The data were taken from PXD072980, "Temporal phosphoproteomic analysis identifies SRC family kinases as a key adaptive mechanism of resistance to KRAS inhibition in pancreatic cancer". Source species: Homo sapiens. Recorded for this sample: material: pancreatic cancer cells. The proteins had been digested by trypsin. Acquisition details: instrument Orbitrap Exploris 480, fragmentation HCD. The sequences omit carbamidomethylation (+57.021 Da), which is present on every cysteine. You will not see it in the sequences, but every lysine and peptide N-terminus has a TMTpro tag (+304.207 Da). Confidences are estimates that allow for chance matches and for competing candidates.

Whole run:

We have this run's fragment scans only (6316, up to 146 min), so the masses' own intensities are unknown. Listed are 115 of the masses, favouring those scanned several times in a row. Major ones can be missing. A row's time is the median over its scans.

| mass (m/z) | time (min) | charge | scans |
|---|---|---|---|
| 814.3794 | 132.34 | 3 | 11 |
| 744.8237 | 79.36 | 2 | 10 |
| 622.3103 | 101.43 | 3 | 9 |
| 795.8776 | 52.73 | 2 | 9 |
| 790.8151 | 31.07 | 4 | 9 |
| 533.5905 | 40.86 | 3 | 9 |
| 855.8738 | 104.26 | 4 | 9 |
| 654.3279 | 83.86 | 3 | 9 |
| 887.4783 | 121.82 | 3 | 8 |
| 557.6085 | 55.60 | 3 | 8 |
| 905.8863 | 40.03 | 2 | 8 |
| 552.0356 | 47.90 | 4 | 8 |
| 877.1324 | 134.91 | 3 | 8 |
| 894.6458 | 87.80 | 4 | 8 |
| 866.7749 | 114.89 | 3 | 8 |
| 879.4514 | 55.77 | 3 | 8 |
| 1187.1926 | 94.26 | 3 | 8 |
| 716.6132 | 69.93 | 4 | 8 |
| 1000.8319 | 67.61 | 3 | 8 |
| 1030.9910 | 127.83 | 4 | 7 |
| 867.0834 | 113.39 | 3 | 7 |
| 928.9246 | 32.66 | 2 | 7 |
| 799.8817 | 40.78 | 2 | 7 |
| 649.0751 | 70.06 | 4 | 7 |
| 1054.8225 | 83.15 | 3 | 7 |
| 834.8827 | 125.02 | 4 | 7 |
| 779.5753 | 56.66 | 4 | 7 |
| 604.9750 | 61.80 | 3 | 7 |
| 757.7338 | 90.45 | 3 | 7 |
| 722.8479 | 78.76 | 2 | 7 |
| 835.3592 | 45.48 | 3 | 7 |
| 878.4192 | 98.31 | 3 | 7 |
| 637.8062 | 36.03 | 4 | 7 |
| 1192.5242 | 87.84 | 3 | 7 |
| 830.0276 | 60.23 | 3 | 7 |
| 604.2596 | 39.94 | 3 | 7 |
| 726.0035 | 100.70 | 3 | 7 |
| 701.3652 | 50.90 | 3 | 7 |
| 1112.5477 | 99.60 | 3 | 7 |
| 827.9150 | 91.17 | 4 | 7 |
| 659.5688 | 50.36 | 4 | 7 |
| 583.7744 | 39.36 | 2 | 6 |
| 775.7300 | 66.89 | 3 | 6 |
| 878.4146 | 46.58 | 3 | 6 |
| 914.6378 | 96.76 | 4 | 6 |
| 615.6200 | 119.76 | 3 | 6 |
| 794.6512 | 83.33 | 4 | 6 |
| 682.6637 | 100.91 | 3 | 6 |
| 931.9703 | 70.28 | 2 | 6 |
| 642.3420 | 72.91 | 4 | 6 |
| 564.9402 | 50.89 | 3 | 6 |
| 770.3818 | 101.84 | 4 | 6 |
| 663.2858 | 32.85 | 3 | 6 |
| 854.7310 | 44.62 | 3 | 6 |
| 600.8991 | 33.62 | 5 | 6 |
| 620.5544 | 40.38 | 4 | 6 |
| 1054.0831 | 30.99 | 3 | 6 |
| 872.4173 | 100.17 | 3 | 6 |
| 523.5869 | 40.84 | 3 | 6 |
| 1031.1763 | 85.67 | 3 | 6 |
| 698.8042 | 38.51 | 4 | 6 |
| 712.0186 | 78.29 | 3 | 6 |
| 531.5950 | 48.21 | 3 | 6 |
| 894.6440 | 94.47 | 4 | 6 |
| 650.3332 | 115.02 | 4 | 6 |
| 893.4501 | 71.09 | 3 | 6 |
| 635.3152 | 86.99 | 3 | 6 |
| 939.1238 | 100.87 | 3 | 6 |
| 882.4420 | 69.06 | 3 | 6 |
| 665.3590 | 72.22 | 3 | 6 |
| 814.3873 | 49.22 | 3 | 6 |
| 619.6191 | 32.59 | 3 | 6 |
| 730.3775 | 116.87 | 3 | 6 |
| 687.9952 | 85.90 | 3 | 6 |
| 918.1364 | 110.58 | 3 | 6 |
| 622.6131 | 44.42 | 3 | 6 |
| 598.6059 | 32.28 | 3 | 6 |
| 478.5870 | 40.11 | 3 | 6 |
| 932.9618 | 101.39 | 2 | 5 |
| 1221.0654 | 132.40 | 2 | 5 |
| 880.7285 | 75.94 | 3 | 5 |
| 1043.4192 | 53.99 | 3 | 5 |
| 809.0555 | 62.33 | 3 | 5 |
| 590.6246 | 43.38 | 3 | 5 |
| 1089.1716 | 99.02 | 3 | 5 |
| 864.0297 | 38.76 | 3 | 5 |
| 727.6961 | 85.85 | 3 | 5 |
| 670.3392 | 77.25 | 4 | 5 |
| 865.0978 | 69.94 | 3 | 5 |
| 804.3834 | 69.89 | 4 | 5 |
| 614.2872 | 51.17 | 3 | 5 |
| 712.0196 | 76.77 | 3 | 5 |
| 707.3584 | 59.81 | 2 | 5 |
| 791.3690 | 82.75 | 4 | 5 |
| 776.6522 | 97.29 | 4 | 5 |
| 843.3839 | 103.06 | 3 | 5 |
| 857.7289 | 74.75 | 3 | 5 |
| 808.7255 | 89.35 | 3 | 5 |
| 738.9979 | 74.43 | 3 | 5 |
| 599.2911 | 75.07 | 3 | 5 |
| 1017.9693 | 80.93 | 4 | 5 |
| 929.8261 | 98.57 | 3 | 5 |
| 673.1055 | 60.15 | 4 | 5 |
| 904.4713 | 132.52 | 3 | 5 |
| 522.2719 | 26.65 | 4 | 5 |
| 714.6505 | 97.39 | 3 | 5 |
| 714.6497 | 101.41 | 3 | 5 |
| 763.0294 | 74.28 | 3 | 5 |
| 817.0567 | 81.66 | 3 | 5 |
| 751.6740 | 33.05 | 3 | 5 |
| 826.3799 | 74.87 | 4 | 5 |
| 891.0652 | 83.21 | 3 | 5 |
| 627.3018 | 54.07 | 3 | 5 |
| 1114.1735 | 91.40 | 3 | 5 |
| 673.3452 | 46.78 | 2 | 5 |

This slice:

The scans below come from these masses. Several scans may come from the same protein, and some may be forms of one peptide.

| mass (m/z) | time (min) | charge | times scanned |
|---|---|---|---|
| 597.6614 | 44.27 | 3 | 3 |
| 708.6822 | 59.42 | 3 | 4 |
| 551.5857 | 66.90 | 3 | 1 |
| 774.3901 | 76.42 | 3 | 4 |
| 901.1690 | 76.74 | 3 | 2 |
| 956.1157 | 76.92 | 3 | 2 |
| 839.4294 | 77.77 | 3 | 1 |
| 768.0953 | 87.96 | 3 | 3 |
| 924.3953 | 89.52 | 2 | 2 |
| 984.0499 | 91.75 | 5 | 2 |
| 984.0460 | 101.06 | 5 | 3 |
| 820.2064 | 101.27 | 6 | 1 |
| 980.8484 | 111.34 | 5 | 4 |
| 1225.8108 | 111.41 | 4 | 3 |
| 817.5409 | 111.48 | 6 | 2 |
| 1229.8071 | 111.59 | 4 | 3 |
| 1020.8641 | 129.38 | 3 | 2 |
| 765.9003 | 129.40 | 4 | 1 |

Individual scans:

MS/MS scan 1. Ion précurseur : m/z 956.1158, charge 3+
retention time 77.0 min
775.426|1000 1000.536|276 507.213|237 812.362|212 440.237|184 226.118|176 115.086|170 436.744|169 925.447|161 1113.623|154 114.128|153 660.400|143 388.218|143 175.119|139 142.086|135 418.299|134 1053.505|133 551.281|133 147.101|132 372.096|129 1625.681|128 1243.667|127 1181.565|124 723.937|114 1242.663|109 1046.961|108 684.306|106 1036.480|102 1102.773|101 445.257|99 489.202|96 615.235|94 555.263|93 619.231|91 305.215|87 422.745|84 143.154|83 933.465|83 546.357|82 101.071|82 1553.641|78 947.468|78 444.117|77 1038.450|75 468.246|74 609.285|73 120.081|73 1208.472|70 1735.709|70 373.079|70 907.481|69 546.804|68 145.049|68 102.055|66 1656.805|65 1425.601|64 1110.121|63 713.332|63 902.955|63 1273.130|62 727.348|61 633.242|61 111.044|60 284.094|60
Fragment annotation: 101.07 = Imm-Q; 102.06 = Imm-E; 175.12 = y1; 226.12 = internal-PQ; 305.22 = intact tag; 372.10 = internal-Y(+79.97)Q; 373.08 = internal-EY(+79.97); 418.30 = b1; 440.24 = y3; 444.12 = internal-AEY(+79.97); 468.25 = internal-PQLE; 546.36 = b2; 555.26 = y4; 660.40 = b3; 684.31 = y5; 775.43 = b4; 812.36 = y6; 925.45 = y7; 1000.54 = b6; 1036.48 = y8-NH3; 1053.51 = y8; 1113.62 = b7; 1181.57 = y9; 1242.66 = b8; 1243.67 = b8 isotope; 1553.64 = y11; 1735.71 = y13-H2O
Assignment: LQNDPQLEAEY(+79.97)QQLQEDHQR - 99%

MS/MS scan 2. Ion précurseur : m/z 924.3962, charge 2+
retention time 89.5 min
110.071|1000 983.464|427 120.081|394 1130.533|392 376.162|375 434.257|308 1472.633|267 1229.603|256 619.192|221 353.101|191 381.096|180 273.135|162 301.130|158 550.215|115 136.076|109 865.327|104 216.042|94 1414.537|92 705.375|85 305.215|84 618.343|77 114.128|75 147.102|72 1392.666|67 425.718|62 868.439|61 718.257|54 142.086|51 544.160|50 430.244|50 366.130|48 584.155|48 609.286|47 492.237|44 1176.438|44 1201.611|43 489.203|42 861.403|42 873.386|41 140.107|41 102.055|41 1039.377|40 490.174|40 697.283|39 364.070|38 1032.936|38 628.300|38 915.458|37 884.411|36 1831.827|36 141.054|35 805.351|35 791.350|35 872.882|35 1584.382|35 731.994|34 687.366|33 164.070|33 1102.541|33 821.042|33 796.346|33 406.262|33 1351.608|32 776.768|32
Fragment annotation: 102.06 = Imm-E; 110.07 = Imm-H; 120.08 = Imm-F; 136.08 = Imm-Y; 216.04 = Imm-Y(ph); 273.14 = internal-HY-CO; 301.13 = internal-HY; 305.22 = intact tag; 353.10 = internal-Y(+79.97)H-CO; 366.13 = internal-SYD; 376.16 = y3; 381.10 = internal-Y(+79.97)H; 406.26 = a1; 434.26 = b1; 490.17 = internal-FVY(+79.97); 544.16 = internal-Y(+79.97)HY; 550.22 = internal-PSSYD; 618.34 = b3; 619.19 = y4; 687.37 = b4-H2O; 697.28 = internal-PSSYDF; 705.38 = b4; 718.26 = y5; 796.35 = b10-H2O++; 805.35 = b10++; 865.33 = y6; 868.44 = b5; 983.46 = b6; 1102.54 = a7; 1130.53 = b7; 1201.61 = a8; 1229.60 = b8; 1414.54 = y11; 1472.63 = b9
Assignment: EPSSYDFVY(+79.97)HYG - 99%

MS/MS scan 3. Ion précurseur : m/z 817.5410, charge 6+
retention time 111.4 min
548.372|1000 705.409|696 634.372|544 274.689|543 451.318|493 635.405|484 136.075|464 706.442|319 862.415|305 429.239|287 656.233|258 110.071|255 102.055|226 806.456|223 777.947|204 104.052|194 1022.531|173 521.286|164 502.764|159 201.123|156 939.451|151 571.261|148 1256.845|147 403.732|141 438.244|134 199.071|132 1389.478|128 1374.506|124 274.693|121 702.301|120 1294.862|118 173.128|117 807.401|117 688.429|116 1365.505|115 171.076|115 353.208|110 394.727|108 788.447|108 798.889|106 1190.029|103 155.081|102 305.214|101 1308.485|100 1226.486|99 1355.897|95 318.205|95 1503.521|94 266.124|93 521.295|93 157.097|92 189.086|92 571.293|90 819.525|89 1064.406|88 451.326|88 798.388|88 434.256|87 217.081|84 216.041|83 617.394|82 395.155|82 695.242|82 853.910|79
Fragment annotation: 102.06 = Imm-E; 104.05 = Imm-M; 110.07 = Imm-H; 136.08 = Imm-Y; 155.08 = internal-PG; 171.08 = internal-TS-H2O; 173.13 = internal-SL-CO; 189.09 = internal-TS; 199.07 = internal-SE-H2O; 201.12 = internal-SL; 216.04 = Imm-Y(ph); 217.08 = internal-SE; 266.12 = internal-HQ; 274.69 = y2++; 305.21 = intact tag; 318.21 = y3++; 434.26 = b1; 451.32 = y1; 521.29 = b2; 548.37 = y2; 617.39 = y3-H2O; 634.37 = b3; 635.41 = y3; 656.23 = internal-PGPCED; 688.43 = y4-H2O; 705.41 = b4; 706.44 = y4; 788.45 = b5-H2O; 798.39 = b12++; 798.89 = b12++ isotope; 806.46 = b5; 819.53 = y5; 853.91 = b13-NH3++; 862.42 = b13++; 939.45 = b15++; 1022.53 = b7; 1190.03 = b19++
Assignment: ESLATSEMSAFHQPGPCEDPSCLTHGDYY(+79.97)DNLSLASPK - 40% or ESLATSEMSAFHQPGPCEDPSCLTHGDY(+79.97)YDNLSLASPK - 40% or ESLATSEMSAFHQPGPCEDPSCLTHGDYYDNLS(+79.97)LASPK - 5%
Too few site-determining ions to place the modification firmly.

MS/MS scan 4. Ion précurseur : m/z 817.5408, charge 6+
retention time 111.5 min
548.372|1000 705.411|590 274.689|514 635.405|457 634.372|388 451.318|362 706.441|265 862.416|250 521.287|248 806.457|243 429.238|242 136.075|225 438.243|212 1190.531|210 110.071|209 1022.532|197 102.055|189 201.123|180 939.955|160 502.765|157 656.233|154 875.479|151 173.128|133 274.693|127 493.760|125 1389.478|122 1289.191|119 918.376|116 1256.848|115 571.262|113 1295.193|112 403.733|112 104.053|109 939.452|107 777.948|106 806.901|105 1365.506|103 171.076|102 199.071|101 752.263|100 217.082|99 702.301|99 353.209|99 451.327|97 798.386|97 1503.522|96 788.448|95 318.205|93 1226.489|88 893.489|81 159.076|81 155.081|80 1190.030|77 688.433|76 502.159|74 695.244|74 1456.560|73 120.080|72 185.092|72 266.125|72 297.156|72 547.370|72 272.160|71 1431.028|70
Fragment annotation: 102.06 = Imm-E; 104.05 = Imm-M; 110.07 = Imm-H; 120.08 = Imm-F; 136.08 = Imm-Y; 155.08 = internal-PG; 159.08 = internal-SA; 173.13 = internal-SL-CO; 185.09 = internal-PS; 199.07 = internal-SE-H2O; 201.12 = internal-SL; 217.08 = internal-SE; 266.13 = internal-HQ; 272.16 = internal-SLA; 274.69 = y2++; 318.21 = y3++; 451.32 = y1; 502.16 = internal-PCED; 521.29 = b2; 548.37 = y2; 634.37 = b3; 635.41 = y3; 656.23 = internal-PGPCED; 688.43 = y4-H2O; 705.41 = b4; 706.44 = y4; 788.45 = b5-H2O; 798.39 = b12++; 806.46 = b5; 862.42 = b13++; 875.48 = b6-H2O; 893.49 = b6; 939.45 = b15++; 939.96 = b15++ isotope; 1022.53 = b7; 1190.03 = b19++; 1190.53 = b19++ isotope
Assignment: ESLATSEMSAFHQPGPCEDPSCLTHGDYY(+79.97)DNLSLASPK - 40% or ESLATSEMSAFHQPGPCEDPSCLTHGDY(+79.97)YDNLSLASPK - 35% or ESLATSEMSAFHQPGPCEDPSCLTHGDYYDNLS(+79.97)LASPK - 5%
Too few site-determining ions to place the modification firmly.

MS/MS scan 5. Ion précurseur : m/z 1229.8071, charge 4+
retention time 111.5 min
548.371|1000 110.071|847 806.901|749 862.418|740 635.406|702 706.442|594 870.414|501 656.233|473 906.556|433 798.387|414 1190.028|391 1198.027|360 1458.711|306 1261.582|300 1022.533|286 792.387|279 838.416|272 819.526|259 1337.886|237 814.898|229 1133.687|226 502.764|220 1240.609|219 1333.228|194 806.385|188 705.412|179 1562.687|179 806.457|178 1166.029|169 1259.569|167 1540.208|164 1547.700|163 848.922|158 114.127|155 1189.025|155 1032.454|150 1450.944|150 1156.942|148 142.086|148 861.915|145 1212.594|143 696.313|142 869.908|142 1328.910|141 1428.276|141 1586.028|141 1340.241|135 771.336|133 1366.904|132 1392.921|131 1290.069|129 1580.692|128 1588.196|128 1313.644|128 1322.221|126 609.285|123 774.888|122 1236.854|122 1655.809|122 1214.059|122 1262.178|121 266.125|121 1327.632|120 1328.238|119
Fragment annotation: 110.07 = Imm-H; 266.13 = internal-HQ; 548.37 = y2; 635.41 = y3; 656.23 = internal-PGPCED; 696.31 = internal-PSCLTH; 705.41 = b4; 706.44 = y4; 806.39 = b12++; 806.46 = b5; 819.53 = y5; 870.41 = b13++; 906.56 = y6; 1022.53 = b7; 1133.69 = y8; 1189.03 = b19-H2O++; 1198.03 = b19++; 1261.58 = y19++; 1290.07 = b21++; 1327.63 = b10; 1428.28 = y35+++; 1580.69 = y25-NH3++
Assignment: ESLATSEM(+15.99)SAFHQPGPCEDPSCLTHGDYY(+79.97)DNLSLASPK - 55% or ESLATSEM(+15.99)SAFHQPGPCEDPSCLTHGDY(+79.97)YDNLSLASPK - 35%
Too few site-determining ions to place the modification firmly.

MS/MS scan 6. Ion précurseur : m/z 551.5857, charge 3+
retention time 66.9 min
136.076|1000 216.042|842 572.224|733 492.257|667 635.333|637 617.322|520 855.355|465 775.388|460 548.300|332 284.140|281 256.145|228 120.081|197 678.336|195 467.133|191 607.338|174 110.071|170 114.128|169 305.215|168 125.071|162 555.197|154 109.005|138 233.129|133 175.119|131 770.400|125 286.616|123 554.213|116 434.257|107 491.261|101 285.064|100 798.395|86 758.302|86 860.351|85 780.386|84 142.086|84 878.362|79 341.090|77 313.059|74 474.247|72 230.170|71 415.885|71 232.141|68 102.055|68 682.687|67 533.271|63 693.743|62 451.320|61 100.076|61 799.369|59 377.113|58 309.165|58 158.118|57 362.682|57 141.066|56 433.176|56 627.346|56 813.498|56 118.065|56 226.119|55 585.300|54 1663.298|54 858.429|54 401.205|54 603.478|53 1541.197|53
Fragment annotation: 102.06 = Imm-E; 136.08 = Imm-Y; 175.12 = y1; 216.04 = Imm-Y(ph); 232.14 = y2; 256.15 = internal-PW-CO; 284.14 = internal-PW; 286.62 = y4++; 305.22 = intact tag; 341.09 = internal-PY(+79.97); 434.26 = b1; 548.30 = b2; 554.21 = y4-H2O; 555.20 = y4-NH3; 572.22 = y4; 607.34 = a3; 617.32 = b3-H2O; 635.33 = b3; 758.30 = y5; 770.40 = a4; 780.39 = b4-H2O; 798.40 = b4; 855.36 = y6
Assignment: ENSYPWPY(+79.97)GR - 99%

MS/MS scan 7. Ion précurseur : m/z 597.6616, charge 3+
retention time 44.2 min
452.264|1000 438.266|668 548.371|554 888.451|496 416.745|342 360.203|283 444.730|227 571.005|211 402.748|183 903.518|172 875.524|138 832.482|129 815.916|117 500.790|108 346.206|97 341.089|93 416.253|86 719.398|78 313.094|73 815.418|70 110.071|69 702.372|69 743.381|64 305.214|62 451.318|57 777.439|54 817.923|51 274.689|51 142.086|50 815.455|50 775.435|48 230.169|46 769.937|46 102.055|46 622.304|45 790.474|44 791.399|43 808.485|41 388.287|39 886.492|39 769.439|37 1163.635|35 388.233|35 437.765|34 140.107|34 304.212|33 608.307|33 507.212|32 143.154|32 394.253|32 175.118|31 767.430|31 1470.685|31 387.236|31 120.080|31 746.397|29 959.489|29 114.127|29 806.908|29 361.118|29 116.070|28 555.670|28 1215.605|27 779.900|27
Fragment annotation: 102.06 = Imm-E; 274.69 = y2++; 305.21 = intact tag; 313.09 = internal-PY(+79.97)-CO; 341.09 = internal-PY(+79.97); 360.20 = b3++; 416.75 = b4++; 444.73 = y4++; 451.32 = y1; 452.26 = b5++; 500.79 = b6++; 548.37 = y2; 622.30 = b7++; 702.37 = b3-NH3; 719.40 = b3; 791.40 = y3; 815.46 = b4-NH3; 832.48 = b4; 875.52 = a5; 886.49 = b5-NH3; 888.45 = y4; 903.52 = b5; 959.49 = y5
Assignment: REELAPY(+79.97)PK - 99%

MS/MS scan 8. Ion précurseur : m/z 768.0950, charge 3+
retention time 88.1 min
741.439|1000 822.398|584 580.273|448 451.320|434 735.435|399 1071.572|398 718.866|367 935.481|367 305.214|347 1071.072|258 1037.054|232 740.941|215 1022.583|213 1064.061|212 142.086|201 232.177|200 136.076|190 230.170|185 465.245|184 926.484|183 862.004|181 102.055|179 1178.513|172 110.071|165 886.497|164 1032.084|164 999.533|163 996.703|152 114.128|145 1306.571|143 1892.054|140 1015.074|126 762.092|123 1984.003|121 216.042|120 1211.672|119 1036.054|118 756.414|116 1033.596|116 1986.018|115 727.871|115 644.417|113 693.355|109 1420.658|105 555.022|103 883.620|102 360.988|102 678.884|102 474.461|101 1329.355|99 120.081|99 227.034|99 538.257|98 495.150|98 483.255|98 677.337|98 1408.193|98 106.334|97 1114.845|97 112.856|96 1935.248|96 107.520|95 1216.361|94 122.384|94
Fragment annotation: 102.06 = Imm-E; 136.08 = Imm-Y; 216.04 = Imm-Y(ph); 305.21 = intact tag; 451.32 = y1; 465.25 = b1; 580.27 = b2; 693.36 = b3; 735.44 = precursor-H3PO4+++; 740.94 = y6++; 762.09 = precursor-H2O+++; 822.40 = b4; 862.00 = y8++; 883.62 = y2; 926.48 = b9++; 935.48 = b5; 996.70 = y3; 1178.51 = b6; 1306.57 = b7
Assignment: CDLEIY(+79.97)QLKK - 99%

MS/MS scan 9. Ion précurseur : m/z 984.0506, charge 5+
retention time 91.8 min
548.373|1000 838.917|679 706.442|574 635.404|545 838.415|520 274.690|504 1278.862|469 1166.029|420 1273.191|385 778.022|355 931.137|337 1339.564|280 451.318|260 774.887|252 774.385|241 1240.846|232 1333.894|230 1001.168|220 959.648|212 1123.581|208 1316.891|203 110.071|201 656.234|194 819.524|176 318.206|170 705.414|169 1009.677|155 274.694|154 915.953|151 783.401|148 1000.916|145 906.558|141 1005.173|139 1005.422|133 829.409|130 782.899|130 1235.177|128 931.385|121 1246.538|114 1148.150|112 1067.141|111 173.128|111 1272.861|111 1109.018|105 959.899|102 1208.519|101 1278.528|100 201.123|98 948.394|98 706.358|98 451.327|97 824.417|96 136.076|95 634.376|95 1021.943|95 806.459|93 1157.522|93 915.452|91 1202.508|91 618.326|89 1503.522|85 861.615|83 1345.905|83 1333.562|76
Fragment annotation: 110.07 = Imm-H; 136.08 = Imm-Y; 274.69 = y2++; 318.21 = y3++; 451.32 = y1; 548.37 = y2; 634.38 = b3; 635.40 = y3; 656.23 = internal-PGPCED; 705.41 = b4; 706.44 = y4; 806.46 = b5; 819.52 = y5; 906.56 = y6
Assignment: ESLATSEM(+15.99)SAFHQPGPCEDPSCLTHGDYY(+79.97)DNLSLASPK - 35% or ESLATSEM(+15.99)SAFHQPGPCEDPSCLTHGDY(+79.97)YDNLSLASPK - 30% or ESLATS(+79.97)EM(+15.99)SAFHQPGPCEDPSCLTHGDYYDNLSLASPK - 20%
Too few site-determining ions to place the modification firmly.

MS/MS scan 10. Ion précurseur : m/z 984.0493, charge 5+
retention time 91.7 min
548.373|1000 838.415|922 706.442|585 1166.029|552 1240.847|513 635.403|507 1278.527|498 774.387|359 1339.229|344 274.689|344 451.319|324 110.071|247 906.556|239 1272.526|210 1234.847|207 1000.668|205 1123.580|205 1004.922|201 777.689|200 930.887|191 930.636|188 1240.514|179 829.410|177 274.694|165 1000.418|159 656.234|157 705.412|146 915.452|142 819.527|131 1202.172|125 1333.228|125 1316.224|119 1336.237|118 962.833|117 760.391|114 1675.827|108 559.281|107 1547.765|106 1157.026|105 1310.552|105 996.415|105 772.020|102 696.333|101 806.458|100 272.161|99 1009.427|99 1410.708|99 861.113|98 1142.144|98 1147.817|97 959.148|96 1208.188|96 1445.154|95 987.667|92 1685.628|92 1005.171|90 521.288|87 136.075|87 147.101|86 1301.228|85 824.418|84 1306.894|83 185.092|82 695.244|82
Fragment annotation: 110.07 = Imm-H; 136.08 = Imm-Y; 272.16 = internal-SLA; 274.69 = y2++; 451.32 = y1; 521.29 = b2; 548.37 = y2; 635.40 = y3; 656.23 = internal-PGPCED; 705.41 = b4; 706.44 = y4; 806.46 = b5; 819.53 = y5; 906.56 = y6; 1410.71 = b11-CH4SO; 1547.77 = b12-CH4SO; 1675.83 = b13-CH4SO
Assignment: ESLATSEM(+15.99)SAFHQPGPCEDPSCLTHGDYY(+79.97)DNLSLASPK - 20% or ESLATSEM(+15.99)SAFHQPGPCEDPSCLTHGDY(+79.97)YDNLSLASPK - 20% or ESLATS(+79.97)EM(+15.99)SAFHQPGPCEDPSCLTHGDYYDNLSLASPK - 15%
Too few site-determining ions to place the modification firmly.

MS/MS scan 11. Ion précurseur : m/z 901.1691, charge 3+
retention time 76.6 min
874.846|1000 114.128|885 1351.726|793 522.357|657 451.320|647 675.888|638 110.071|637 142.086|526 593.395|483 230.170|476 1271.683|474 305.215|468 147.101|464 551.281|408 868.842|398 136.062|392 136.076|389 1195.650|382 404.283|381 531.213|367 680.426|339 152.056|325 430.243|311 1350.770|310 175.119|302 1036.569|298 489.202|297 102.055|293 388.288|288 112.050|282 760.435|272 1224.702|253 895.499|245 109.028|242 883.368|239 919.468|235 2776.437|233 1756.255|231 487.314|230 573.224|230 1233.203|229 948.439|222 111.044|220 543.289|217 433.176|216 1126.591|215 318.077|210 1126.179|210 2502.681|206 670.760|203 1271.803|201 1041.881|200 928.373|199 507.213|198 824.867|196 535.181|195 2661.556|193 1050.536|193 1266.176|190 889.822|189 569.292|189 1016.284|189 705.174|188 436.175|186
Fragment annotation: 136.08 = Imm-Y; 305.22 = intact tag; 404.28 = b1; 451.32 = y1; 522.36 = y2; 593.40 = y3; 675.89 = b6++; 680.43 = y4; 895.50 = precursor-NH3+++; 1036.57 = y7; 1350.77 = b6; 1351.73 = y10
Assignment: VY(+79.97)GTIKPAFNQNSAAK - 90%

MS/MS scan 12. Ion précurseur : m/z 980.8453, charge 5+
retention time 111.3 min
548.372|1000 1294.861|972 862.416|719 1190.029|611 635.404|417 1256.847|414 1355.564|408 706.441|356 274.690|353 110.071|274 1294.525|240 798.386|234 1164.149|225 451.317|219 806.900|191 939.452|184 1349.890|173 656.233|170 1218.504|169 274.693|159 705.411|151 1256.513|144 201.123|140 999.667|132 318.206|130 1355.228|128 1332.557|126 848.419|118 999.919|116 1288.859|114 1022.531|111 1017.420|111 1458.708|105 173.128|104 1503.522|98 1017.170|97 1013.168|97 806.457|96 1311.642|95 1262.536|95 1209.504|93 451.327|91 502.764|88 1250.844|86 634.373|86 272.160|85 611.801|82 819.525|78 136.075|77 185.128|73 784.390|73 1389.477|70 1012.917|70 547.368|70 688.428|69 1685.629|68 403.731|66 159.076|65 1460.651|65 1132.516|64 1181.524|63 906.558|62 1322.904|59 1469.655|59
Fragment annotation: 110.07 = Imm-H; 136.08 = Imm-Y; 159.08 = internal-SA; 173.13 = internal-SL-CO; 185.13 = internal-LA; 201.12 = internal-SL; 272.16 = internal-SLA; 274.69 = y2++; 318.21 = y3++; 451.32 = y1; 548.37 = y2; 634.37 = b3; 635.40 = y3; 656.23 = internal-PGPCED; 688.43 = y4-H2O; 705.41 = b4; 706.44 = y4; 798.39 = b12++; 806.46 = b5; 819.53 = y5; 862.42 = b13++; 906.56 = y6; 939.45 = b15++; 1022.53 = b7; 1132.52 = b18++; 1181.52 = b19-NH3++; 1190.03 = b19++; 1256.51 = b30+++; 1256.85 = b30+++ isotope; 1294.53 = b31+++; 1294.86 = b31+++ isotope; 1311.64 = b10; 1458.71 = b11; 1460.65 = y36+++
Assignment: ESLATSEMSAFHQPGPCEDPSCLTHGDYY(+79.97)DNLSLASPK - 50% or ESLATSEMSAFHQPGPCEDPSCLTHGDY(+79.97)YDNLSLASPK - 45%
Too few site-determining ions to place the modification firmly.

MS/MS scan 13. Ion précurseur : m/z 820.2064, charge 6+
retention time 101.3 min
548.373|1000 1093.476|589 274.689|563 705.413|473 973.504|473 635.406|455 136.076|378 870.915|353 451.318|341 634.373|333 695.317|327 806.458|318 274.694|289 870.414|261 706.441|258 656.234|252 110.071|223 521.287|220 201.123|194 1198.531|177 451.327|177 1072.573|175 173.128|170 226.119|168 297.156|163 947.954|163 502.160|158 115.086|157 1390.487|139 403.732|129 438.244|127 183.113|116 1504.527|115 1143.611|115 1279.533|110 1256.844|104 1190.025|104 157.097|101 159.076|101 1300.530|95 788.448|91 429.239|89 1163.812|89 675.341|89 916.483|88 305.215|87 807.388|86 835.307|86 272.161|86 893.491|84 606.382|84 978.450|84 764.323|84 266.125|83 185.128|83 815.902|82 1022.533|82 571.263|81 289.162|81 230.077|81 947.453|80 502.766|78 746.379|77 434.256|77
Fragment annotation: 110.07 = Imm-H; 136.08 = Imm-Y; 159.08 = internal-SA; 173.13 = internal-SL-CO; 183.11 = internal-SL-H2O; 185.13 = internal-LA; 201.12 = internal-SL; 226.12 = internal-QP; 230.08 = internal-DN; 266.13 = internal-HQ; 272.16 = internal-SLA; 274.69 = y2++; 305.22 = intact tag; 434.26 = b1; 451.32 = y1; 502.16 = internal-PCED; 521.29 = b2; 548.37 = y2; 606.38 = a3; 634.37 = b3; 635.41 = y3; 656.23 = internal-PGPCED; 705.41 = b4; 706.44 = y4; 746.38 = y10++; 788.45 = b5-H2O; 806.46 = b5; 870.41 = b13++; 870.92 = b13++ isotope; 893.49 = b6; 947.45 = b15++; 947.95 = b15++ isotope; 1022.53 = b7
Assignment: ESLATSEM(+15.99)SAFHQPGPCEDPSCLTHGDYY(+79.97)DNLSLASPK - 45% or ESLATSEM(+15.99)SAFHQPGPCEDPSCLTHGDY(+79.97)YDNLSLASPK - 35%
Too few site-determining ions to place the modification firmly.

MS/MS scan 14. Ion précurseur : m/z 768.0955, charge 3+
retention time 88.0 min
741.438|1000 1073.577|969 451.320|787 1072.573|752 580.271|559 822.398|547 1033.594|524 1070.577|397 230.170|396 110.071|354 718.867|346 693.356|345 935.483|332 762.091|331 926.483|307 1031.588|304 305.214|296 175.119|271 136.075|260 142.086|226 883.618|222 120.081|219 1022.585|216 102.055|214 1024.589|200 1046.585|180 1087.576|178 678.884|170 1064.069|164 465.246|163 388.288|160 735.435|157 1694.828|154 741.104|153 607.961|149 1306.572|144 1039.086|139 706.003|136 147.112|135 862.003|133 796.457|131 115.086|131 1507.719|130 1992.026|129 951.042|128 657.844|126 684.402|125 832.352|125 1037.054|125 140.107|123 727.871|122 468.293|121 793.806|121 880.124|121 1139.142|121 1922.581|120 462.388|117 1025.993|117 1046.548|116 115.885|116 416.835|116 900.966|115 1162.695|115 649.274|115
Same precursor as scan 8 and at about the same time. The peaks in common include that scan's b3, b4, b5, b7, b9++, y1, y2 and y8++.
Fragment annotation: 102.06 = Imm-E; 136.08 = Imm-Y; 305.21 = intact tag; 451.32 = y1; 465.25 = b1; 580.27 = b2; 684.40 = y5++; 693.36 = b3; 735.44 = precursor-H3PO4+++; 762.09 = precursor-H2O+++; 796.46 = y7-H2O++; 822.40 = b4; 862.00 = y8++; 883.62 = y2; 926.48 = b9++; 935.48 = b5; 1306.57 = b7
Assignment: CDLEIY(+79.97)QLKK - 99%

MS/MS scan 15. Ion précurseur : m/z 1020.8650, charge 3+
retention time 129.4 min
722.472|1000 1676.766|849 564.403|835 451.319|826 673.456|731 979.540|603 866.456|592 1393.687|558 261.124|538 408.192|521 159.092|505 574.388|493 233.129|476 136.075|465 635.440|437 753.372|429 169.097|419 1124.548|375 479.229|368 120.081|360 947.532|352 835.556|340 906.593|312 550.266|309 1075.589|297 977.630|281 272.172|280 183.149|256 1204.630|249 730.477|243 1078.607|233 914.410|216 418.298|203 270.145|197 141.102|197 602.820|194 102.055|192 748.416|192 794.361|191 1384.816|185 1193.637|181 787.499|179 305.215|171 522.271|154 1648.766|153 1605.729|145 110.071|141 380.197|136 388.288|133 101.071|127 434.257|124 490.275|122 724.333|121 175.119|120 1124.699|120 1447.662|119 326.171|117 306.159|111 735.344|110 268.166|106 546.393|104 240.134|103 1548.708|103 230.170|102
Fragment annotation: 101.07 = Imm-Q; 102.06 = Imm-E; 120.08 = Imm-F; 136.08 = Imm-Y; 141.10 = internal-AP-CO; 169.10 = internal-AP; 233.13 = internal-PY-CO; 261.12 = internal-PY; 305.22 = intact tag; 408.19 = internal-PYF; 418.30 = b1; 451.32 = y1; 479.23 = internal-APYF; 546.39 = a3; 550.27 = internal-PYFAA; 564.40 = y2; 574.39 = b3; 635.44 = y3; 673.46 = b4; 722.47 = y4; 730.48 = b5; 787.50 = b6; 835.56 = y5; 906.59 = y6; 947.53 = b7; 977.63 = y7; 1075.59 = b8; 1124.70 = y8; 1204.63 = b9; 1384.82 = y10; 1447.66 = b10; 1548.71 = b11; 1605.73 = b12; 1648.77 = a13; 1676.77 = b13
Assignment: IGVVGGCQEY(+79.97)TGAPYFAAISALK - 99%

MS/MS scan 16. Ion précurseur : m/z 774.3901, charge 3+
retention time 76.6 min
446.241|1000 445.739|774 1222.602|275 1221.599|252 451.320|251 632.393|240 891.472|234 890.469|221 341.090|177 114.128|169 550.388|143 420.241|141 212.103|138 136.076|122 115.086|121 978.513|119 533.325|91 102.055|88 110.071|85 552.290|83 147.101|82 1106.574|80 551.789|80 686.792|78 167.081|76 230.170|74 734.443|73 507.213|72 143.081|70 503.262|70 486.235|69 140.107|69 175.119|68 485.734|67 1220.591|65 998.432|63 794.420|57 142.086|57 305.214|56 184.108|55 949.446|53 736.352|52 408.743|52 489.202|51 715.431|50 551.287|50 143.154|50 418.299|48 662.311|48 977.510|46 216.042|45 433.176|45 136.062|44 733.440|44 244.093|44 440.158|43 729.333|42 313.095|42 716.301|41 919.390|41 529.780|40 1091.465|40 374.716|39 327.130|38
Fragment annotation: 102.06 = Imm-E; 136.08 = Imm-Y; 216.04 = Imm-Y(ph); 244.09 = internal-DGA; 305.21 = intact tag; 327.13 = internal-DPN; 420.24 = b1; 440.16 = internal-PY(+79.97)V; 445.74 = y4++; 451.32 = y1; 533.33 = b2; 550.39 = y2; 551.29 = y6++; 632.39 = b3; 715.43 = b4-H2O; 733.44 = b4; 890.47 = y4; 891.47 = y4 isotope; 977.51 = b6; 1220.59 = b9
Assignment: DLVTEDGADPNPY(+79.97)VK - 99%

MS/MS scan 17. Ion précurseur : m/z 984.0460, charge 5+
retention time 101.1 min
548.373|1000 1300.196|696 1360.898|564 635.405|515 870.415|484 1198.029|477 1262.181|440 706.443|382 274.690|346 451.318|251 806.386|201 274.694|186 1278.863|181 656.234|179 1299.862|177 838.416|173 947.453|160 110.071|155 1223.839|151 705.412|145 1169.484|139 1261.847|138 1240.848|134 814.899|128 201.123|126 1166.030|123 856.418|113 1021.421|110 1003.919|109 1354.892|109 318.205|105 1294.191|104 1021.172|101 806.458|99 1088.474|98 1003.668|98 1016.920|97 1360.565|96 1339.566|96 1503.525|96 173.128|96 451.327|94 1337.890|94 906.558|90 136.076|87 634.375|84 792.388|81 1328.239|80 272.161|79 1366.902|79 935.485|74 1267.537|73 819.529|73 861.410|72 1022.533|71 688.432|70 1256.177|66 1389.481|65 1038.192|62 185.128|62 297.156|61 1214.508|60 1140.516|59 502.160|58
Fragment annotation: 110.07 = Imm-H; 136.08 = Imm-Y; 173.13 = internal-SL-CO; 185.13 = internal-LA; 201.12 = internal-SL; 272.16 = internal-SLA; 274.69 = y2++; 318.21 = y3++; 451.32 = y1; 502.16 = internal-PCED; 548.37 = y2; 634.38 = b3; 635.41 = y3; 656.23 = internal-PGPCED; 688.43 = y4-H2O; 705.41 = b4; 706.44 = y4; 806.39 = b12++; 806.46 = b5; 819.53 = y5; 861.41 = b13-H2O++; 870.42 = b13++; 906.56 = y6; 947.45 = b15++; 1022.53 = b7; 1140.52 = b18++; 1198.03 = b19++; 1261.85 = b30+++; 1262.18 = b30+++ isotope; 1299.86 = b31+++; 1300.20 = b31+++ isotope
Assignment: ESLATSEM(+15.99)SAFHQPGPCEDPSCLTHGDYY(+79.97)DNLSLASPK - 45% or ESLATSEM(+15.99)SAFHQPGPCEDPSCLTHGDY(+79.97)YDNLSLASPK - 40%
Too few site-determining ions to place the modification firmly.

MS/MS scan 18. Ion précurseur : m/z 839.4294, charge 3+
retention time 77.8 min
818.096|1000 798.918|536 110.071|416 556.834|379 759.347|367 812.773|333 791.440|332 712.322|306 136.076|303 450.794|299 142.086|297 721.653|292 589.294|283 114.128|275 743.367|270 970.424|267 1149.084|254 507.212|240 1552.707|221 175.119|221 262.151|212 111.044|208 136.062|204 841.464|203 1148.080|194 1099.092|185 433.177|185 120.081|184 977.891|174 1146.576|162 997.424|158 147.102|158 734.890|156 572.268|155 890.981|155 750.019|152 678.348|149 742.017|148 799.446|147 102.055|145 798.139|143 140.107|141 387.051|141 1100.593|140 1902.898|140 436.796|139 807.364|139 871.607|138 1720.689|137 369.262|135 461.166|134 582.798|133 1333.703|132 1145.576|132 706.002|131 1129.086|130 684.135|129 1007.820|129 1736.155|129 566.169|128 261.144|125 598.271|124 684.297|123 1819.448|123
Fragment annotation: 102.06 = Imm-E; 136.08 = Imm-Y; 175.12 = y1; 262.15 = y2; 369.26 = b1++; 450.79 = b2++; 556.83 = b4++; 572.27 = y5-NH3; 589.29 = y5; 678.35 = b5++; 734.89 = b6++; 743.37 = y7-CH4SO; 798.92 = b7++; 807.36 = y7; 818.10 = precursor-CH4SO+++; 890.98 = b9++; 1552.71 = y13-CH4SO
Assignment: KYPDY(+79.97)IQIAM(+15.99)PTESR - 99%

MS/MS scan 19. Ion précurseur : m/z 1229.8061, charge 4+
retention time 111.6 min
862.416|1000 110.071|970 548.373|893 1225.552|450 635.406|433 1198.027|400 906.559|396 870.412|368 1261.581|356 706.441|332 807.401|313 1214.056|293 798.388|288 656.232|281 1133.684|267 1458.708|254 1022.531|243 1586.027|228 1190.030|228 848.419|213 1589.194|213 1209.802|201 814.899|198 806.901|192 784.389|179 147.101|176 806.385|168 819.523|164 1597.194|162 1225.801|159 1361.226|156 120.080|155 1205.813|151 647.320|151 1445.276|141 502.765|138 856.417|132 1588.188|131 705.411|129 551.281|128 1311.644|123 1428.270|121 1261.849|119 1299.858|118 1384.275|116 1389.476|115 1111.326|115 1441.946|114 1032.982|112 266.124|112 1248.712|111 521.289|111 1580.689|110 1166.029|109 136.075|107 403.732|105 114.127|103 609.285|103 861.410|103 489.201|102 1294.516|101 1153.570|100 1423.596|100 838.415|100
Fragment annotation: 110.07 = Imm-H; 120.08 = Imm-F; 136.08 = Imm-Y; 266.12 = internal-HQ; 521.29 = b2; 548.37 = y2; 635.41 = y3; 656.23 = internal-PGPCED; 705.41 = b4; 706.44 = y4; 806.39 = b12++; 819.52 = y5; 861.41 = b13-H2O++; 870.41 = b13++; 906.56 = y6; 1022.53 = b7; 1032.98 = y15++; 1133.68 = y8; 1198.03 = b19++; 1225.55 = precursor-NH3++++; 1225.80 = precursor-NH3++++ isotope; 1248.71 = y9; 1261.58 = y19++; 1261.85 = b30+++; 1299.86 = b31+++; 1428.27 = y35+++; 1580.69 = y25-NH3++; 1589.19 = y25++
Assignment: ESLATSEM(+15.99)SAFHQPGPCEDPSCLTHGDYY(+79.97)DNLSLASPK - 45% or ESLATSEM(+15.99)SAFHQPGPCEDPSCLTHGDY(+79.97)YDNLSLASPK - 40%
Too few site-determining ions to place the modification firmly.

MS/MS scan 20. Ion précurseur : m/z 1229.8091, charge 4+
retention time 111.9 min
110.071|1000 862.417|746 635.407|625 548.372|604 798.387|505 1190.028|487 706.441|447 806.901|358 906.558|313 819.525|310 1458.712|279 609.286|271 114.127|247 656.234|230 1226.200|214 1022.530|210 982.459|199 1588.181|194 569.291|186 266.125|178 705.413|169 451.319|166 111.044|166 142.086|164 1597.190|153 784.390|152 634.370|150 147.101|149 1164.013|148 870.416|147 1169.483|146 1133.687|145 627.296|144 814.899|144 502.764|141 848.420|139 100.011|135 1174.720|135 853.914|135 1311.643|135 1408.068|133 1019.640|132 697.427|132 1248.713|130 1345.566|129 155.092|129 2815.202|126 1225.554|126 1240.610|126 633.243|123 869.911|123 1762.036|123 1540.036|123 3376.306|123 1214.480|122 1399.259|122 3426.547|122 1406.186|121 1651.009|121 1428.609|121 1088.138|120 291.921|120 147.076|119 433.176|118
Fragment annotation: 110.07 = Imm-H; 266.13 = internal-HQ; 451.32 = y1; 548.37 = y2; 634.37 = b3; 635.41 = y3; 656.23 = internal-PGPCED; 705.41 = b4; 706.44 = y4; 798.39 = b12++; 819.53 = y5; 862.42 = b13++; 906.56 = y6; 982.46 = y14++; 1019.64 = y7; 1022.53 = b7; 1088.14 = b27+++; 1133.69 = y8; 1190.03 = b19++; 1225.55 = precursor-NH3++++; 1226.20 = y29+++; 1240.61 = b9; 1248.71 = y9; 1311.64 = b10; 1458.71 = b11; 1588.18 = y25-H2O++; 1597.19 = y25++
Assignment: ESLATSEMSAFHQPGPCEDP(+15.99)SCLTHGDY(+79.97)YDNLSLASPK - 50% or ESLATSEMSAFHQP(+15.99)GPCEDPSCLTHGDY(+79.97)YDNLSLASPK - 35% or ESLATSEMSAFHQPGPCEDPSCLTH(+15.99)GDY(+79.97)YDNLSLASPK - 15%
Too few site-determining ions to place the modification firmly.

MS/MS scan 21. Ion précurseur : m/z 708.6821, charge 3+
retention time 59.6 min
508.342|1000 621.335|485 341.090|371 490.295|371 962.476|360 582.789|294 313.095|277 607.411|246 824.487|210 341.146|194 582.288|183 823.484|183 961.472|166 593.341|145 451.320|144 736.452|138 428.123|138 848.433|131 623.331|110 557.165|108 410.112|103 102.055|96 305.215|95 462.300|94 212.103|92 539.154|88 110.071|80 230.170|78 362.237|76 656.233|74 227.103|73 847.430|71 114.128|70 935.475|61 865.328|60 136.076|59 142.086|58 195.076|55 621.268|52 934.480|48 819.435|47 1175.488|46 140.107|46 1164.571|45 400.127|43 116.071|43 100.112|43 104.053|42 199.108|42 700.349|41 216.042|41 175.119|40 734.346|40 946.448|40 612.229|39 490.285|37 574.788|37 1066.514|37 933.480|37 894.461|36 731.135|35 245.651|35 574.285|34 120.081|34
Fragment annotation: 102.06 = Imm-E; 104.05 = Imm-M; 136.08 = Imm-Y; 199.11 = internal-PE-CO; 212.10 = internal-NP; 216.04 = Imm-Y(ph); 227.10 = internal-PE; 305.22 = intact tag; 313.10 = internal-PY(+79.97)-CO; 341.09 = internal-PY(+79.97); 341.15 = internal-PEN; 362.24 = b1; 410.11 = internal-PY(+79.97)S-H2O; 428.12 = internal-PY(+79.97)S; 451.32 = y1; 462.30 = a2; 490.30 = b2; 508.34 = y2; 557.17 = internal-PY(+79.97)SE; 582.29 = y7++; 593.34 = a3; 607.41 = y3; 621.34 = b3; 656.23 = internal-PY(+79.97)SEV; 736.45 = y4; 819.44 = a5; 823.48 = y5; 847.43 = b5; 933.48 = a6; 961.47 = b6; 1066.51 = y6
Assignment: GQMPENPY(+79.97)SEVGK - 99%

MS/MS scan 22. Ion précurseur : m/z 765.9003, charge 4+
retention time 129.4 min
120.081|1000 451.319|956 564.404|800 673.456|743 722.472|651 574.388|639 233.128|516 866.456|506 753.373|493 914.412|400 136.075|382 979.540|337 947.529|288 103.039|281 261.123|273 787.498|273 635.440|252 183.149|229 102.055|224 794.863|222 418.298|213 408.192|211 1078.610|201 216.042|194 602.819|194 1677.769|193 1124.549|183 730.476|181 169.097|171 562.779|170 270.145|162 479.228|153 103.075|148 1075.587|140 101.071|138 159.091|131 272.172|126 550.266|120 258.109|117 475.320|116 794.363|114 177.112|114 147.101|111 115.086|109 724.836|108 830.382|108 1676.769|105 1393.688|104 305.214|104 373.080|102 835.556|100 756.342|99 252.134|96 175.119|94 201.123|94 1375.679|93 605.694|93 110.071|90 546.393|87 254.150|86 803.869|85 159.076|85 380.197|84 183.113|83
The same neutral mass as scan 15, at another charge and at about the same time. Shared peaks include scan 15's b7, b8, b13, y1, y2, y3, y4 and y5.
Fragment annotation: 101.07 = Imm-Q; 102.06 = Imm-E; 120.08 = Imm-F; 136.08 = Imm-Y; 159.08 = internal-TG; 169.10 = internal-AP; 183.11 = internal-IS-H2O; 201.12 = internal-IS; 216.04 = Imm-Y(ph); 233.13 = internal-PY-CO; 258.11 = internal-QE; 261.12 = internal-PY; 305.21 = intact tag; 373.08 = internal-EY(+79.97); 408.19 = internal-PYF; 418.30 = b1; 451.32 = y1; 475.32 = b2; 479.23 = internal-APYF; 546.39 = a3; 550.27 = internal-PYFAA; 564.40 = y2; 574.39 = b3; 635.44 = y3; 673.46 = b4; 722.47 = y4; 730.48 = b5; 787.50 = b6; 835.56 = y5; 947.53 = b7; 1075.59 = b8; 1676.77 = b13; 1677.77 = b13 isotope
Assignment: IGVVGGCQEY(+79.97)TGAPYFAAISALK - 70% or IGVVGGCQEYTGAPY(+79.97)FAAISALK - 20% or IGVVGGCQEYT(+79.97)GAPYFAAISALK - 5%
Too few site-determining ions to place the modification firmly.

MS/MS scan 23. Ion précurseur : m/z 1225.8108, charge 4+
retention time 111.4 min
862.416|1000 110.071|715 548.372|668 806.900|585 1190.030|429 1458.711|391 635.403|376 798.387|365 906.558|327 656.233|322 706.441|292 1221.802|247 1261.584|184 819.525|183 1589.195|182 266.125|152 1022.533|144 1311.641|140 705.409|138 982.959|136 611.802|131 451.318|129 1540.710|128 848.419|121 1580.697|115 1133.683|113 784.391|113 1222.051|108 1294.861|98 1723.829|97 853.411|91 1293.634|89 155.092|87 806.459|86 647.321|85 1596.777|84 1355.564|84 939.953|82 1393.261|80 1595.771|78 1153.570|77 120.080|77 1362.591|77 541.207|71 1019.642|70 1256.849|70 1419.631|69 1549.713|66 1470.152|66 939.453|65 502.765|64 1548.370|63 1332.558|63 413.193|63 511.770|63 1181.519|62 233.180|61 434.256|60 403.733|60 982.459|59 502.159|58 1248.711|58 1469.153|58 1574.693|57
Fragment annotation: 110.07 = Imm-H; 120.08 = Imm-F; 266.13 = internal-HQ; 413.19 = internal-FHQ; 434.26 = b1; 451.32 = y1; 502.16 = internal-PCED; 541.21 = internal-PGPCE; 548.37 = y2; 635.40 = y3; 656.23 = internal-PGPCED; 705.41 = b4; 706.44 = y4; 798.39 = b12++; 806.46 = b5; 819.53 = y5; 853.41 = b13-H2O++; 862.42 = b13++; 906.56 = y6; 939.45 = b15++; 939.95 = b15++ isotope; 982.46 = y14++; 982.96 = y14++ isotope; 1019.64 = y7; 1022.53 = b7; 1133.68 = y8; 1153.57 = b8; 1181.52 = b19-NH3++; 1190.03 = b19++; 1248.71 = y9; 1261.58 = y19++; 1293.63 = b10-H2O; 1311.64 = b10; 1458.71 = b11; 1469.15 = b24++; 1589.20 = y25++; 1595.77 = b12; 1596.78 = b12 isotope; 1723.83 = b13
Assignment: ESLATSEMSAFHQPGPCEDPSCLTHGDY(+79.97)YDNLSLASPK - 50% or ESLATSEMSAFHQPGPCEDPSCLTHGDYY(+79.97)DNLSLASPK - 45%
Too few site-determining ions to place the modification firmly.

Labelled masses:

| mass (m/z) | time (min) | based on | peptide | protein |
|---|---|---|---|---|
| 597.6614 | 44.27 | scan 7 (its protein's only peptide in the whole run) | REELAPY(+79.97)PK | PQBP1 (rests on one peptide) |
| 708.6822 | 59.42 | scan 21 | GQMPENPY(+79.97)SEVGK | SHANK2 |
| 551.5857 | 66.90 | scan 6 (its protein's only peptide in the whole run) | ENSYPWPY(+79.97)GR | AURKB (rests on one peptide) |
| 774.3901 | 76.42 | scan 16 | DLVTEDGADPNPY(+79.97)VK | PIK3C2A |
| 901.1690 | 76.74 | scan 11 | VY(+79.97)GTIKPAFNQNSAAK | SHANK2 |
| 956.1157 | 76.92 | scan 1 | LQNDPQLEAEY(+79.97)QQLQEDHQR | PPL |
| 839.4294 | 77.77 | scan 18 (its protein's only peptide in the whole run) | KYPDY(+79.97)IQIAM(+15.99)PTESR | SGMS2 (rests on one peptide) |
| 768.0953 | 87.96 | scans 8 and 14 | CDLEIY(+79.97)QLKK | PPL |
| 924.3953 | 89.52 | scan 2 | EPSSYDFVY(+79.97)HYG | ELMO2 |
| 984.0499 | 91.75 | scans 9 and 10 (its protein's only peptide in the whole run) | ESLATSEM(+15.99)SAFHQPGPCEDPSCLTHGDYY(+79.97)DNLSLASPK (site uncertain) | LIMD1 (rests on one peptide) |
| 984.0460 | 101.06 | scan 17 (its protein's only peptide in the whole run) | ESLATSEM(+15.99)SAFHQPGPCEDPSCLTHGDYY(+79.97)DNLSLASPK (site uncertain) | LIMD1 (rests on one peptide) |
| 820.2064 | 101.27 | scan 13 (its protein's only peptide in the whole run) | ESLATSEM(+15.99)SAFHQPGPCEDPSCLTHGDYY(+79.97)DNLSLASPK (site uncertain) | LIMD1 (rests on one peptide) |
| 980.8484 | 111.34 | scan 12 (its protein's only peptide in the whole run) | ESLATSEMSAFHQPGPCEDPSCLTHGDYY(+79.97)DNLSLASPK (site uncertain) | LIMD1 (rests on one peptide) |
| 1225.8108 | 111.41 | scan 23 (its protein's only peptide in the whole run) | ESLATSEMSAFHQPGPCEDPSCLTHGDY(+79.97)YDNLSLASPK (site uncertain) | LIMD1 (rests on one peptide) |
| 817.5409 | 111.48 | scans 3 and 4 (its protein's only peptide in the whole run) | ESLATSEMSAFHQPGPCEDPSCLTHGDYY(+79.97)DNLSLASPK (site uncertain) | LIMD1 (rests on one peptide) |
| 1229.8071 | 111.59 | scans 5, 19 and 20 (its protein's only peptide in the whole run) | ESLATSEM(+15.99)SAFHQPGPCEDPSCLTHGDYY(+79.97)DNLSLASPK (site uncertain) | LIMD1 (rests on one peptide) |
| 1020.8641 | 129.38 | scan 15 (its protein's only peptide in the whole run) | IGVVGGCQEY(+79.97)TGAPYFAAISALK | NAXD (rests on one peptide) |
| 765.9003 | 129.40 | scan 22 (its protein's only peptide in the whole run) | IGVVGGCQEY(+79.97)TGAPYFAAISALK (site uncertain) | NAXD (rests on one peptide) |

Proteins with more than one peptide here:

- Scans 1, 8 and 14: 2 peptides of Periplakin (PPL, O60437). These scans cover residues 1060-1079 and 1265-1274 of its 1756 residues.
- Scans 11 and 21: 2 peptides of SH3 and multiple ankyrin repeat domains protein 2 (SHANK2, Q9UPX8). These scans cover residues 916-931 and 982-994 of its 1849 residues.